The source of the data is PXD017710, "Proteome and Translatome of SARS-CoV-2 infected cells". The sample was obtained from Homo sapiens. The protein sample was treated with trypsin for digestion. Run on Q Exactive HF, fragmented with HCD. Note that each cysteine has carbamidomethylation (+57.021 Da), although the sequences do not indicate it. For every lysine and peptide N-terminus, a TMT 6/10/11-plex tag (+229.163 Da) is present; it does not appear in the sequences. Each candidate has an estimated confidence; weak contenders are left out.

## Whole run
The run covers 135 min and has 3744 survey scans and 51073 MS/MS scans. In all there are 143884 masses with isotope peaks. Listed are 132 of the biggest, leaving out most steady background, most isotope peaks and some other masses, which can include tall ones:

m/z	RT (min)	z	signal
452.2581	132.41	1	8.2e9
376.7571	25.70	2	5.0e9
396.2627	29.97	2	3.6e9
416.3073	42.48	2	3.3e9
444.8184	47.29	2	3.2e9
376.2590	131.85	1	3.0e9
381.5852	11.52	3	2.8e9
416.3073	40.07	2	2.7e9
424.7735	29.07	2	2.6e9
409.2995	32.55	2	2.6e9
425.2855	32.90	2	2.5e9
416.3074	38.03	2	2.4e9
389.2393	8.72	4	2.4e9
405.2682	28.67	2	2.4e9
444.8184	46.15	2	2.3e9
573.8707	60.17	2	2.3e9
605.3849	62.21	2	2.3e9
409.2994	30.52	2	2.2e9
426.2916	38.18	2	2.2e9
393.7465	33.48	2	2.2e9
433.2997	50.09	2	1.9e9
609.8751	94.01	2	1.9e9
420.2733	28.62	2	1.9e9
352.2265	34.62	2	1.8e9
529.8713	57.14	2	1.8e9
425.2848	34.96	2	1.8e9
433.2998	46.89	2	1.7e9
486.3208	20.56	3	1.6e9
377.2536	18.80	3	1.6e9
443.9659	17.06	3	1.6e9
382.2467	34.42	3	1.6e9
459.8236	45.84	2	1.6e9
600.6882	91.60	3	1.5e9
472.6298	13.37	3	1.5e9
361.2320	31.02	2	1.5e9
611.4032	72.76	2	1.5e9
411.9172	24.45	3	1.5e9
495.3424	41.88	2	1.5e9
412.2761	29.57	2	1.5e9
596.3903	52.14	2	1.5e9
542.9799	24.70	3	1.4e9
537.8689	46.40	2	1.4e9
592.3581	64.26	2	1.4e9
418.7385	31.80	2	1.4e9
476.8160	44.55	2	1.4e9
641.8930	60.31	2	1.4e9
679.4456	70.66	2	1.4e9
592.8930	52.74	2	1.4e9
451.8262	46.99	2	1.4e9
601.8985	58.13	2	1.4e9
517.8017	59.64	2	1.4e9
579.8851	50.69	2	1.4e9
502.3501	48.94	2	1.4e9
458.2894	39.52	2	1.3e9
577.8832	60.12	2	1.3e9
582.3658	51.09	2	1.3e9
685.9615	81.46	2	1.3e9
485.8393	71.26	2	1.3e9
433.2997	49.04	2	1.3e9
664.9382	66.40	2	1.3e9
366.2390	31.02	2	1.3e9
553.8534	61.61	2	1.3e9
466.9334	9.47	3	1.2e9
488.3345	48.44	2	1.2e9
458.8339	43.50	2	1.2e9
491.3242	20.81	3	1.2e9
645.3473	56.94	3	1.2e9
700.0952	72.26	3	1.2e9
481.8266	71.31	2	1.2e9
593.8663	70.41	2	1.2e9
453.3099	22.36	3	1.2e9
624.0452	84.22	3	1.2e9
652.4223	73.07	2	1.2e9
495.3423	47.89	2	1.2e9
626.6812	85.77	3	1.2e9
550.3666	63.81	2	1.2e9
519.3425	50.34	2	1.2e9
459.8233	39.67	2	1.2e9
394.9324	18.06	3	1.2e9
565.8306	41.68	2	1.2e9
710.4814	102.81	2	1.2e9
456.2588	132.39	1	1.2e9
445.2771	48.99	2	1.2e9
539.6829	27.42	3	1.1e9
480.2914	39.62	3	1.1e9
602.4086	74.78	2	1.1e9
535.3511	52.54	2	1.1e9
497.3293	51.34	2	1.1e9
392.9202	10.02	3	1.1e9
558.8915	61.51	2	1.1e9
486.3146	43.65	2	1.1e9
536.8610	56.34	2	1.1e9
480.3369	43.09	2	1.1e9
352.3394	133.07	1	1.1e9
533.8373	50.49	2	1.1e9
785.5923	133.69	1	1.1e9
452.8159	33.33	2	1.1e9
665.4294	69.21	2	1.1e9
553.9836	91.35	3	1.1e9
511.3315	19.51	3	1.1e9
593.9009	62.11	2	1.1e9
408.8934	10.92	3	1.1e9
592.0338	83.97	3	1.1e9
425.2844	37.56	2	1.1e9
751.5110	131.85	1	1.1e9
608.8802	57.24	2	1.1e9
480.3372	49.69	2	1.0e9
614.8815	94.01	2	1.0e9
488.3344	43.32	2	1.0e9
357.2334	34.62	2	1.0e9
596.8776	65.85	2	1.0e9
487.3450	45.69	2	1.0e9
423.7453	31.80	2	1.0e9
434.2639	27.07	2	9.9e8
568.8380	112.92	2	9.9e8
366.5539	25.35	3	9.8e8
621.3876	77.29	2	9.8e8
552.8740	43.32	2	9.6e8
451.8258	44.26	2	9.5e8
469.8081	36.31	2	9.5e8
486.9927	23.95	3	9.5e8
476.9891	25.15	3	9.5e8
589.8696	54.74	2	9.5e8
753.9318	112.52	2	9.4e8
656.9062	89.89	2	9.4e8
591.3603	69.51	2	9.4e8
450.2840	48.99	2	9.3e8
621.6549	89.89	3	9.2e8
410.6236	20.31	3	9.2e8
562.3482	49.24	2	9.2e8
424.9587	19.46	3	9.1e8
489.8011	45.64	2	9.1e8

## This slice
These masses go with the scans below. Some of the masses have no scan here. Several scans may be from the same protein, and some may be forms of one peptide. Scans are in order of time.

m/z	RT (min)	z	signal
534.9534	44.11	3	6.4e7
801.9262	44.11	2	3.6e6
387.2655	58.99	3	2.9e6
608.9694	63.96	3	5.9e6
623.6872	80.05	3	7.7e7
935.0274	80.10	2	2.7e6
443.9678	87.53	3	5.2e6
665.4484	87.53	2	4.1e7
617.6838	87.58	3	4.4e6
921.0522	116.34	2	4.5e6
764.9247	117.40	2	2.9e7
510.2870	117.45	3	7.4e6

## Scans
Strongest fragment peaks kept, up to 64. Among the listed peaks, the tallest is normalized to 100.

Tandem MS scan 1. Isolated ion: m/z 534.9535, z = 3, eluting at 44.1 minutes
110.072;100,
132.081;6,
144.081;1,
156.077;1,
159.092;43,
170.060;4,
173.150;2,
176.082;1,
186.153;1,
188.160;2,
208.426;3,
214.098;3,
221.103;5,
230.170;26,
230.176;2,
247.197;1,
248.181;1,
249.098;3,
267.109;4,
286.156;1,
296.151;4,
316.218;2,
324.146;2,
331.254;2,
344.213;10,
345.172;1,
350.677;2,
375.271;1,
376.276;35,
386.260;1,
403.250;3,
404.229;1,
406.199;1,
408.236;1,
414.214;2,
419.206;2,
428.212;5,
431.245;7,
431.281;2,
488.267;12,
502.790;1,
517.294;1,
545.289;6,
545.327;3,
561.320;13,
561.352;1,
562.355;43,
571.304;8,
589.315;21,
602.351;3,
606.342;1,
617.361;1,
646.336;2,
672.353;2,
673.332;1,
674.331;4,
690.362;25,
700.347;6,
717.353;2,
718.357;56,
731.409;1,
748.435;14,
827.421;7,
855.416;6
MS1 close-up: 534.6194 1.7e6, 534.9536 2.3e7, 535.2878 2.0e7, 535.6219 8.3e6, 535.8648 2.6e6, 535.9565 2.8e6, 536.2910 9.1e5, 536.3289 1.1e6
Peak annotations:
- 376.276: y1
- 562.355: y2
- 748.435: y3
- 344.213: b1
- 431.245: b2
- 488.267: b3
- 589.315: b4
- 718.357: b5
- 855.416: b6
- 428.212: b6++
- 545.327: y2-NH3
- 731.409: y3-NH3
- 414.214: b2-NH3
- 571.304: b4-H2O
- 700.347: b5-H2O
- 419.206: b6-H2O++
- 316.218: a1
- 403.250: a2
- 561.320: a4
- 690.362: a5
- 827.421: a6
- 249.098: int. EH-H2O
- 267.109: int. EH
- 296.151: int. HW-CO
- 324.146: int. HW
- 110.072: imm(H)
- 159.092: imm(W)
- 230.170: tag ion
ID: NSGTEHWWK
Conf.: almost certain, 99%
Source protein: Importin-9 (IPO9, Q96P70)

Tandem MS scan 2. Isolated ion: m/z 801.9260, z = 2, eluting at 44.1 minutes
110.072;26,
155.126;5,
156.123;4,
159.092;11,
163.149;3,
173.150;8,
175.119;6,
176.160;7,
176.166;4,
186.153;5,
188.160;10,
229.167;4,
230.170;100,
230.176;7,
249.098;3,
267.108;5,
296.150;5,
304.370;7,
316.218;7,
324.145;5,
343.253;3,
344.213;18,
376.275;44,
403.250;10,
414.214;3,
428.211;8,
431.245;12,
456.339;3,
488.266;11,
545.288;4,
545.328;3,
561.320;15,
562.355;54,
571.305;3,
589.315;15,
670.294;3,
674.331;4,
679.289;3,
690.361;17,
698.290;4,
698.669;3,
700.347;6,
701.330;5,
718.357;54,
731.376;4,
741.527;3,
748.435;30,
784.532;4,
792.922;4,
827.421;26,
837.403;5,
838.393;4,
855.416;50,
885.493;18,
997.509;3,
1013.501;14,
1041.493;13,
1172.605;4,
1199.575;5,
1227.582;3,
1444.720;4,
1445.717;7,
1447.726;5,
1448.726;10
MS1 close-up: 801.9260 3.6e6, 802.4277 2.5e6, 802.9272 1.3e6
The same neutral mass as scan 1, at another charge and at about the same time. The peaks in common include that scan's b3, b4, b5, b6, b6++, y1, y2 and y3.
Peak annotations:
- 376.275: y1
- 562.355: y2
- 748.435: y3
- 885.493: y4
- 1172.605: y7
- 344.213: b1
- 431.245: b2
- 488.266: b3
- 589.315: b4
- 718.357: b5
- 855.416: b6
- 428.211: b6++
- 1041.493: b7
- 1227.582: b8
- 545.328: y2-NH3
- 997.509: y5-NH3
- 414.214: b2-NH3
- 571.305: b4-H2O
- 700.347: b5-H2O
- 701.330: b5-NH3
- 837.403: b6-H2O
- 838.393: b6-NH3
- 316.218: a1
- 403.250: a2
- 561.320: a4
- 690.361: a5
- 827.421: a6
- 1013.501: a7
- 1199.575: a8
- 792.922: p-H2O++
- 249.098: int. EH-H2O
- 267.108: int. EH
- 296.150: int. HW-CO
- 324.145: int. HW
- 110.072: imm(H)
- 159.092: imm(W)
- 230.170: tag ion
ID: NSGTEHWWK
Conf.: almost certain, 99%
Source protein: Importin-9 (IPO9, Q96P70)

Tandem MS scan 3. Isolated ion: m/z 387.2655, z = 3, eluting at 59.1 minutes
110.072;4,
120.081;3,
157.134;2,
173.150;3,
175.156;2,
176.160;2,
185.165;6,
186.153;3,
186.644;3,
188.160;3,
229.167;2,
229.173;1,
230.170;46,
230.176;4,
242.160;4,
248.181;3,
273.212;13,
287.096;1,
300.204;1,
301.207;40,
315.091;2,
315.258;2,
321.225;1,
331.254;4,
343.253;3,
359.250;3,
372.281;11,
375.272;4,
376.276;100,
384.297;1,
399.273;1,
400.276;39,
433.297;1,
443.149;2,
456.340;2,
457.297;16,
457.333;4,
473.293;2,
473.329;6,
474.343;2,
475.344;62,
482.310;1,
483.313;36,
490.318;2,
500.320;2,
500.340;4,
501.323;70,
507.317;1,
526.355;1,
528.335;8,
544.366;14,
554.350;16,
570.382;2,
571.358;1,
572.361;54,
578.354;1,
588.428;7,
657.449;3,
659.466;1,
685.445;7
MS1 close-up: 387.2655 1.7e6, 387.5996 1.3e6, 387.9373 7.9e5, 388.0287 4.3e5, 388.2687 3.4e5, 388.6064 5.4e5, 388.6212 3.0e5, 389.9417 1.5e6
Peak annotations:
- 376.276: y1
- 475.344: y2
- 588.428: y3
- 659.466: y4
- 301.207: b1
- 400.276: b2
- 501.323: b3
- 572.361: b4
- 685.445: b5
- 359.250: y1-NH3
- 457.333: y2-H2O
- 483.313: b3-H2O
- 554.350: b4-H2O
- 273.212: a1
- 372.281: a2
- 473.329: a3
- 544.366: a4
- 657.449: a5
- 230.170: tag ion
ID: AVTALVK
Conf.: almost certain, 99%
Source protein: Importin-9 (IPO9, Q96P70)

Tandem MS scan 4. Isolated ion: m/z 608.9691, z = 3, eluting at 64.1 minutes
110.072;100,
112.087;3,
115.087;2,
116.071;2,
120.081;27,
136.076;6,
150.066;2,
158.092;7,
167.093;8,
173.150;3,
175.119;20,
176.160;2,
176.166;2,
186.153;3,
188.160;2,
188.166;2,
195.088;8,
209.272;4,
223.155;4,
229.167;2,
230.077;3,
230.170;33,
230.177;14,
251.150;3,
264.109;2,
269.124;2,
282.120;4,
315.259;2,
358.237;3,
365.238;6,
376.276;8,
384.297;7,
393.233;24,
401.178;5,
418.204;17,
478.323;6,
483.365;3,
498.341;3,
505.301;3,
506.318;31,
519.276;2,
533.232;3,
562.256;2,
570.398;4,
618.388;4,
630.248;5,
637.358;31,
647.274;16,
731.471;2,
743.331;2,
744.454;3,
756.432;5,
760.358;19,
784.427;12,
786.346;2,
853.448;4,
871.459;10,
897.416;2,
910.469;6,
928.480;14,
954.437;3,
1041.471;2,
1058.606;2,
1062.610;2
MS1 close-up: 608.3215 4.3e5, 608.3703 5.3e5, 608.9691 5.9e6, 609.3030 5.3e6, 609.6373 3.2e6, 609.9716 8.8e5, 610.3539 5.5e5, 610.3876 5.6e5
Peak annotations:
- 175.119: y1
- 418.204: y3
- 533.232: y4
- 647.274: y5
- 760.358: y6
- 897.416: y7
- 954.437: y8
- 1041.471: y9
- 393.233: b1
- 506.318: b2
- 637.358: b3
- 784.427: b4
- 871.459: b5
- 928.480: b6
- 158.092: y1-NH3
- 401.178: y3-NH3
- 630.248: y5-NH3
- 743.331: y6-NH3
- 853.448: b5-H2O
- 910.469: b6-H2O
- 365.238: a1
- 478.323: a2
- 756.432: a4
- 167.093: int. GH-CO
- 195.088: int. GH
- 223.155: int. HL-CO
- 230.077: int. ND
- 251.150: int. HL
- 264.109: int. SGH-H2O
- 282.120: int. SGH
- 110.072: imm(H)
- 112.087: imm(R-NH3)
- 120.081: imm(F)
- 136.076: imm(Y)
- 230.170: tag ion
ID: YIMFSGHLNDNER
Conf.: almost certain, 99%
Source protein: Importin-9 (IPO9, Q96P70)

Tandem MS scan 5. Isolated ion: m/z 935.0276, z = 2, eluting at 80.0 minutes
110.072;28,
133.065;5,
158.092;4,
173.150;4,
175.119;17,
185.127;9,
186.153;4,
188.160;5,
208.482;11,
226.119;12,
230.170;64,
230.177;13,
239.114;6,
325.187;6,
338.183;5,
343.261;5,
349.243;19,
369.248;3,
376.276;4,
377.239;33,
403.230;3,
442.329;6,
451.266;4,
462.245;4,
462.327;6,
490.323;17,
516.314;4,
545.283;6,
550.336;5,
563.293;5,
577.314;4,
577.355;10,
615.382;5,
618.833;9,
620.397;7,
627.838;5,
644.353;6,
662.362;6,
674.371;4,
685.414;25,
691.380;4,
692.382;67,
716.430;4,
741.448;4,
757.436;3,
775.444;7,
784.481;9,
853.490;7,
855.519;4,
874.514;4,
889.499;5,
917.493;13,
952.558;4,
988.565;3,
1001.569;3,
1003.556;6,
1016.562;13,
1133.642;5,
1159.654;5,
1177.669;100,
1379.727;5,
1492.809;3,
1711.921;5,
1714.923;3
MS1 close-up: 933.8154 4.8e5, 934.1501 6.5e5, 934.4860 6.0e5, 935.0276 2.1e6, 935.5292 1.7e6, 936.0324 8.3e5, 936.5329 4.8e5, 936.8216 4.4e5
Peak annotations:
- 175.119: y1
- 403.230: y3
- 516.314: y4
- 615.382: y5
- 716.430: y6
- 853.490: y7
- 952.558: y8
- 1177.669: y10
- 1379.727: y12
- 1492.809: y13
- 377.239: b1
- 490.323: b2
- 577.355: b3
- 692.382: b4
- 917.493: b6
- 1016.562: b7
- 577.314: b8++
- 627.838: b9++
- 158.092: y1-NH3
- 1159.654: y10-H2O
- 674.371: b4-H2O
- 618.833: b9-H2O++
- 349.243: a1
- 462.327: a2
- 889.499: a6
- 988.565: a7
- 226.119: int. PQ
- 239.114: int. HT
- 325.187: int. PQV
- 338.183: int. VHT
- 451.266: int. HTVL
- 462.245: int. PQVH
- 563.293: int. PQVHT
- 662.362: int. PQVHTV
- 110.072: imm(H)
- 230.170: tag ion
ID: FLSDPQVHTVLVER
Conf.: almost certain, 99%
Source protein: Cytoplasmic dynein 1 heavy chain 1 (DYNC1H1, Q14204)

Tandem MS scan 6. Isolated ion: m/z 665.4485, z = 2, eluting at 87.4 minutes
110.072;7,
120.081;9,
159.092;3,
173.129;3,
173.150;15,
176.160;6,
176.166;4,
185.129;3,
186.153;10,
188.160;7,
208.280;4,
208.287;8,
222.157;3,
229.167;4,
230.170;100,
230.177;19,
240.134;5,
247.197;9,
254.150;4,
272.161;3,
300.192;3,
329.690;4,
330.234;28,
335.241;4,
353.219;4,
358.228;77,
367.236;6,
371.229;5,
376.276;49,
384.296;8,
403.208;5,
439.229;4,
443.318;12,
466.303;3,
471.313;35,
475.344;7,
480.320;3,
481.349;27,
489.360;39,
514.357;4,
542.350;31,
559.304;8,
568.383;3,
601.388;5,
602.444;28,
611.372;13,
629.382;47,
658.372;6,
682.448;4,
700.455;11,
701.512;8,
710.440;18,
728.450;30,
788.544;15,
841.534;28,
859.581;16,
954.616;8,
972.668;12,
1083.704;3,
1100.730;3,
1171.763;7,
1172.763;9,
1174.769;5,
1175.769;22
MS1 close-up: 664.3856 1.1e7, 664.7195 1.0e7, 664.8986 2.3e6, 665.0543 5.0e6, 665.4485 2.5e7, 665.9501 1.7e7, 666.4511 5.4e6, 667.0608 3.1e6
Peak annotations:
- 376.276: y1
- 489.360: y2
- 602.444: y3
- 701.512: y4
- 788.544: y5
- 859.581: y6
- 972.668: y7
- 358.228: b1
- 471.313: b2
- 542.350: b3
- 629.382: b4
- 728.450: b5
- 841.534: b6
- 954.616: b7
- 611.372: b4-H2O
- 710.440: b5-H2O
- 330.234: a1
- 443.318: a2
- 514.357: a3
- 601.388: a4
- 700.455: a5
- 185.129: int. LA
- 254.150: int. LAS-H2O
- 272.161: int. LAS
- 300.192: int. SVI
- 371.229: int. LASV
- 230.170: tag ion
ID: QLASVILK
Conf.: almost certain, 99%
Source protein: Importin-9 (IPO9, Q96P70)

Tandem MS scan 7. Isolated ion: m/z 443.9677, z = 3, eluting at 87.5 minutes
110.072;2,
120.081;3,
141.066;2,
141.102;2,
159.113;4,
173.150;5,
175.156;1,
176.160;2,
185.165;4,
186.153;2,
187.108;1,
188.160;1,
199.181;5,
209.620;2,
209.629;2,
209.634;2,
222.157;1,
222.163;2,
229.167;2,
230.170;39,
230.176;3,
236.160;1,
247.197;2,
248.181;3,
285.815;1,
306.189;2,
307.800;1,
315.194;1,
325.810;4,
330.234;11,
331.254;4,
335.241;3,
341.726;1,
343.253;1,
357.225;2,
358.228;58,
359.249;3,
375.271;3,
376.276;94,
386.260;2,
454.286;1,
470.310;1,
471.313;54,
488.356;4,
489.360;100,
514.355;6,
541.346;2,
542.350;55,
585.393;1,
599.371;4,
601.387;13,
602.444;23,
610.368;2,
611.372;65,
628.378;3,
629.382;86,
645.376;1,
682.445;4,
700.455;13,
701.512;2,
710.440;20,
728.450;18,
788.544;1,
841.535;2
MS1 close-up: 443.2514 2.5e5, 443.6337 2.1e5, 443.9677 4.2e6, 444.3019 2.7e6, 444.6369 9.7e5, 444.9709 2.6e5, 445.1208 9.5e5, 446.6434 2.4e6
Same neutral mass as scan 6, in a different charge state and at about the same time. Shared peaks include scan 6's b4, b5, b6, y1, y2, y3, y4 and y5.
Peak annotations:
- 376.276: y1
- 489.360: y2
- 602.444: y3
- 701.512: y4
- 788.544: y5
- 358.228: b1
- 471.313: b2
- 542.350: b3
- 629.382: b4
- 728.450: b5
- 841.535: b6
- 359.249: y1-NH3
- 386.260: y5-NH3++
- 454.286: b2-NH3
- 611.372: b4-H2O
- 710.440: b5-H2O
- 330.234: a1
- 514.355: a3
- 601.387: a4
- 700.455: a5
- 159.113: int. SV-CO
- 187.108: int. SV
- 230.170: tag ion
ID: QLASVILK
Conf.: almost certain, 99%
Source protein: Importin-9 (IPO9, Q96P70)

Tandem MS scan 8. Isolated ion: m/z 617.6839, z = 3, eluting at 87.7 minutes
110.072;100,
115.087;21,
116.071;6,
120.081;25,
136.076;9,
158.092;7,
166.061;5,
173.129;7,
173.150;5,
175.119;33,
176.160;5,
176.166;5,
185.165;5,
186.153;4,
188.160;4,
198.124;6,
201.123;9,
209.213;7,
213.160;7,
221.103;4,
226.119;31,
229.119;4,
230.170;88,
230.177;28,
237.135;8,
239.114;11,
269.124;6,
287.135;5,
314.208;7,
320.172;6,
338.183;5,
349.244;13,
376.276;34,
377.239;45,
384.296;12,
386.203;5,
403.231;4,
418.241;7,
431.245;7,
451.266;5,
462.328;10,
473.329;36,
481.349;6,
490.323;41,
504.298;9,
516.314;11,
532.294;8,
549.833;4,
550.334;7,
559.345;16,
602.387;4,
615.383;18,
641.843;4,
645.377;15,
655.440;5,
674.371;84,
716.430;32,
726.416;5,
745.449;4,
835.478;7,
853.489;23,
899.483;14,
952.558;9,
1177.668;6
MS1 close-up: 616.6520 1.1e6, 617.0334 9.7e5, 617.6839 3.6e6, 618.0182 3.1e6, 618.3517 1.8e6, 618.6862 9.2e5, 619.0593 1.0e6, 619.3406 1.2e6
Against scan 5, this peptide measures about 18.01 Da lighter. Recurring here: scan 5's y1, y3, y4, y5, y6, y7, y8 and y10. Shifted by that mass: scan 5's b3 to 559.345, b4 to 674.371, b6 to 899.483.
Peak annotations:
- 175.119: y1
- 403.231: y3
- 516.314: y4
- 615.383: y5
- 716.430: y6
- 853.489: y7
- 952.558: y8
- 1177.668: y10
- 377.239: b1
- 490.323: b2
- 559.345: b3
- 674.371: b4
- 899.483: b6
- 158.092: y1-NH3
- 287.135: y2-NH3
- 386.203: y3-NH3
- 835.478: y7-H2O
- 418.241: y7-H2O++
- 532.294: y9-NH3++
- 349.244: a1
- 462.328: a2
- 173.129: int. TV-CO
- 185.165: int. VL-CO
- 198.124: int. PQ-CO
- 201.123: int. TV
- 213.160: int. VL
- 221.103: int. HT-H2O
- 226.119: int. PQ
- 229.119: int. VE
- 237.135: int. VH
- 239.114: int. HT
- 314.208: int. TVL
- 320.172: int. VHT-H2O
- 338.183: int. VHT
- 451.266: int. HTVL
- 110.072: imm(H)
- 120.081: imm(F)
- 230.170: tag ion
ID: FLS[Dehydrated]DPQVHTVLVER
Conf.: highly likely, 90%
Source protein: Cytoplasmic dynein 1 heavy chain 1 (DYNC1H1, Q14204)

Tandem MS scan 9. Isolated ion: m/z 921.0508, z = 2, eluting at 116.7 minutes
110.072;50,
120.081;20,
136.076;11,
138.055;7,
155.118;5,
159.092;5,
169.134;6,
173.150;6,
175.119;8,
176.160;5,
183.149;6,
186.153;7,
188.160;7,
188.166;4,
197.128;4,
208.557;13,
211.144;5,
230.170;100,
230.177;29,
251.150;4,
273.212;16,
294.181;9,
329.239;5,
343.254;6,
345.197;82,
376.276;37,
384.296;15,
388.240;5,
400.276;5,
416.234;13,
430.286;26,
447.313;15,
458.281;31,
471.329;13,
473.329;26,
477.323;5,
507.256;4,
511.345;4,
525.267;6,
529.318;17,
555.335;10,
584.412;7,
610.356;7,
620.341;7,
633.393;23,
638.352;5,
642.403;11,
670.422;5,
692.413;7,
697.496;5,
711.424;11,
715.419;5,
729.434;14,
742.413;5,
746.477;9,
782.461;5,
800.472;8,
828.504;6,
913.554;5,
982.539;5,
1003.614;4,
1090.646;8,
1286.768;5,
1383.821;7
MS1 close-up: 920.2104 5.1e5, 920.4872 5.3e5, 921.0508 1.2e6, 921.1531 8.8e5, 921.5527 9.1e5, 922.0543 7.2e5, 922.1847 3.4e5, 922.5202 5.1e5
Peak annotations:
- 376.276: y1
- 447.313: y2
- 633.393: y3
- 746.477: y4
- 1003.614: y7
- 1090.646: y8
- 1286.768: y10
- 1383.821: y11
- 692.413: y11++
- 345.197: b1
- 458.281: b2
- 555.335: b3
- 982.539: b8
- 430.286: a2
- 294.181: int. PPV
- 525.267: int. PPVSGS
- 159.092: imm(W)
- 230.170: tag ion
ID: DLPPVSGSIIWAK
Conf.: almost certain, 99%
Source protein: Cytoplasmic dynein 1 heavy chain 1 (DYNC1H1, Q14204)

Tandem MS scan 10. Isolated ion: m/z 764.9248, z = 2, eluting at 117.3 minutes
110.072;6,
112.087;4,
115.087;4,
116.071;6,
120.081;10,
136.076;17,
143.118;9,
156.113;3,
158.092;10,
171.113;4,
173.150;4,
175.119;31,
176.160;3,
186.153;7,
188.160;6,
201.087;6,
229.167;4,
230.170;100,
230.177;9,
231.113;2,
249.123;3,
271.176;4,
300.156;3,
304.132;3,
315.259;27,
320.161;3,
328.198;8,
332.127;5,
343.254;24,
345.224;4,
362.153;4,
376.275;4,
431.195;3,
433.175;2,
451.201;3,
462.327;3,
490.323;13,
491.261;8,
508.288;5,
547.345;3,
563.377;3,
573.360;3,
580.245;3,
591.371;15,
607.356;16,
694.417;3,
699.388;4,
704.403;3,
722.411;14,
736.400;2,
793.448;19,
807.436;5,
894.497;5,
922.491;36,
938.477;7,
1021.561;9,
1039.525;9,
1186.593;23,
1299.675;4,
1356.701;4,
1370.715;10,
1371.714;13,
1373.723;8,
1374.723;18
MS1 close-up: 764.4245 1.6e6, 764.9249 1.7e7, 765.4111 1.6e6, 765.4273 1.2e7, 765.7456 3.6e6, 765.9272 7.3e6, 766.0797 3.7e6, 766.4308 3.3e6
Peak annotations:
- 175.119: y1
- 345.224: y3
- 508.288: y4
- 607.356: y5
- 736.400: y6
- 807.436: y7
- 938.477: y8
- 1039.525: y9
- 1186.593: y10
- 343.254: b1
- 490.323: b2
- 591.371: b3
- 722.411: b4
- 793.448: b5
- 922.491: b6
- 1021.561: b7
- 158.092: y1-NH3
- 271.176: y2-NH3
- 328.198: y3-NH3
- 491.261: y4-NH3
- 573.360: b3-H2O
- 704.403: b4-H2O
- 315.259: a1
- 462.327: a2
- 563.377: a3
- 694.417: a4
- 894.497: a6
- 143.118: int. GI-CO
- 171.113: int. GI
- 201.087: int. AE
- 231.113: int. FT-H2O
- 249.123: int. FT
- 300.156: int. AEV
- 304.132: int. TMA
- 320.161: int. VYG
- 332.127: int. MAE
- 431.195: int. MAEV
- 433.175: int. TMAE
- 451.201: int. FTMA
- 112.087: imm(R-NH3)
- 120.081: imm(F)
- 136.076: imm(Y)
- 230.170: tag ion
ID: IFTMAEVYGIR
Conf.: almost certain, 99%
Source protein: Importin-9 (IPO9, Q96P70)

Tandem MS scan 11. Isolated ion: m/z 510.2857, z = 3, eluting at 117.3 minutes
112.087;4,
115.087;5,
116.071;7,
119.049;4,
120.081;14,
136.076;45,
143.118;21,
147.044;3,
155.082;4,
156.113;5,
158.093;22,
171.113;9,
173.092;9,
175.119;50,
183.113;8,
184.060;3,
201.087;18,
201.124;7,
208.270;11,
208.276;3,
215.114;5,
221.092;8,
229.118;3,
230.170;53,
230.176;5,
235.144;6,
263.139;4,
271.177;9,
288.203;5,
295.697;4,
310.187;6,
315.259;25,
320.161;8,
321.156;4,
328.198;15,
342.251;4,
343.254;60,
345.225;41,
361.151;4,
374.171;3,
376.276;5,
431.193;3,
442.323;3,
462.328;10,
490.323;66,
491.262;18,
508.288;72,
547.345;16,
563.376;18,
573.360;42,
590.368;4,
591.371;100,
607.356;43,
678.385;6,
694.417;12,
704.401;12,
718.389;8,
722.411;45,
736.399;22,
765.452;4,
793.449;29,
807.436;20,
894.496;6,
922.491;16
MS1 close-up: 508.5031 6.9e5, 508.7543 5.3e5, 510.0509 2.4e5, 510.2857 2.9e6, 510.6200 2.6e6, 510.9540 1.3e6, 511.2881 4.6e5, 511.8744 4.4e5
The same neutral mass as scan 10, in a different charge state and at about the same time. Recurring here: scan 10's b5, b6, y1, y3, y4, y5, y6 and y7.
Peak annotations:
- 175.119: y1
- 288.203: y2
- 345.225: y3
- 508.288: y4
- 607.356: y5
- 736.399: y6
- 807.436: y7
- 343.254: b1
- 490.323: b2
- 591.371: b3
- 722.411: b4
- 793.449: b5
- 922.491: b6
- 158.093: y1-NH3
- 271.177: y2-NH3
- 328.198: y3-NH3
- 491.262: y4-NH3
- 718.389: y6-H2O
- 573.360: b3-H2O
- 704.401: b4-H2O
- 315.259: a1
- 462.328: a2
- 563.376: a3
- 694.417: a4
- 765.452: a5
- 894.496: a6
- 143.118: int. GI-CO
- 171.113: int. GI
- 173.092: int. AE-CO
- 201.087: int. AE
- 201.124: int. EV-CO
- 221.092: int. YG
- 229.118: int. EV
- 235.144: int. VY-CO
- 263.139: int. VY
- 320.161: int. VYG
- 431.193: int. MAEV
- 112.087: imm(R-NH3)
- 120.081: imm(F)
- 136.076: imm(Y)
- 230.170: tag ion
ID: IFTMAEVYGIR
Conf.: almost certain, 99%
Source protein: Importin-9 (IPO9, Q96P70)

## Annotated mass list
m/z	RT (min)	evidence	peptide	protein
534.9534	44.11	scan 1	NSGTEHWWK	IPO9
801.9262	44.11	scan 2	NSGTEHWWK	IPO9
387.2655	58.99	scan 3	AVTALVK	IPO9
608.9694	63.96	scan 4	YIMFSGHLNDNER	IPO9
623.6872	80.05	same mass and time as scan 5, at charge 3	FLSDPQVHTVLVER	DYNC1H1
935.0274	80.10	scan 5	FLSDPQVHTVLVER	DYNC1H1
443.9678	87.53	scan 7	QLASVILK	IPO9
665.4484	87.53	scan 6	QLASVILK	IPO9
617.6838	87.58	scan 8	FLS[Dehydrated]DPQVHTVLVER	DYNC1H1
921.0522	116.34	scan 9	DLPPVSGSIIWAK	DYNC1H1
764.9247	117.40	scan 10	IFTMAEVYGIR	IPO9
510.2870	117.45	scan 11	IFTMAEVYGIR	IPO9

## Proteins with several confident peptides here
- Scans 1, 2, 3, 4, 6, 7, 10 and 11: 5 peptides of Importin-9 (IPO9, Q96P70). These scans cover residues 75-82, 196-206, 271-277, 437-445 and 1021-1033 of its 1041 residues.
- Scans 5, 8 and 9: 2 peptides of Cytoplasmic dynein 1 heavy chain 1 (DYNC1H1, Q14204). These scans cover residues 68-81 and 640-652 of its 4646 residues.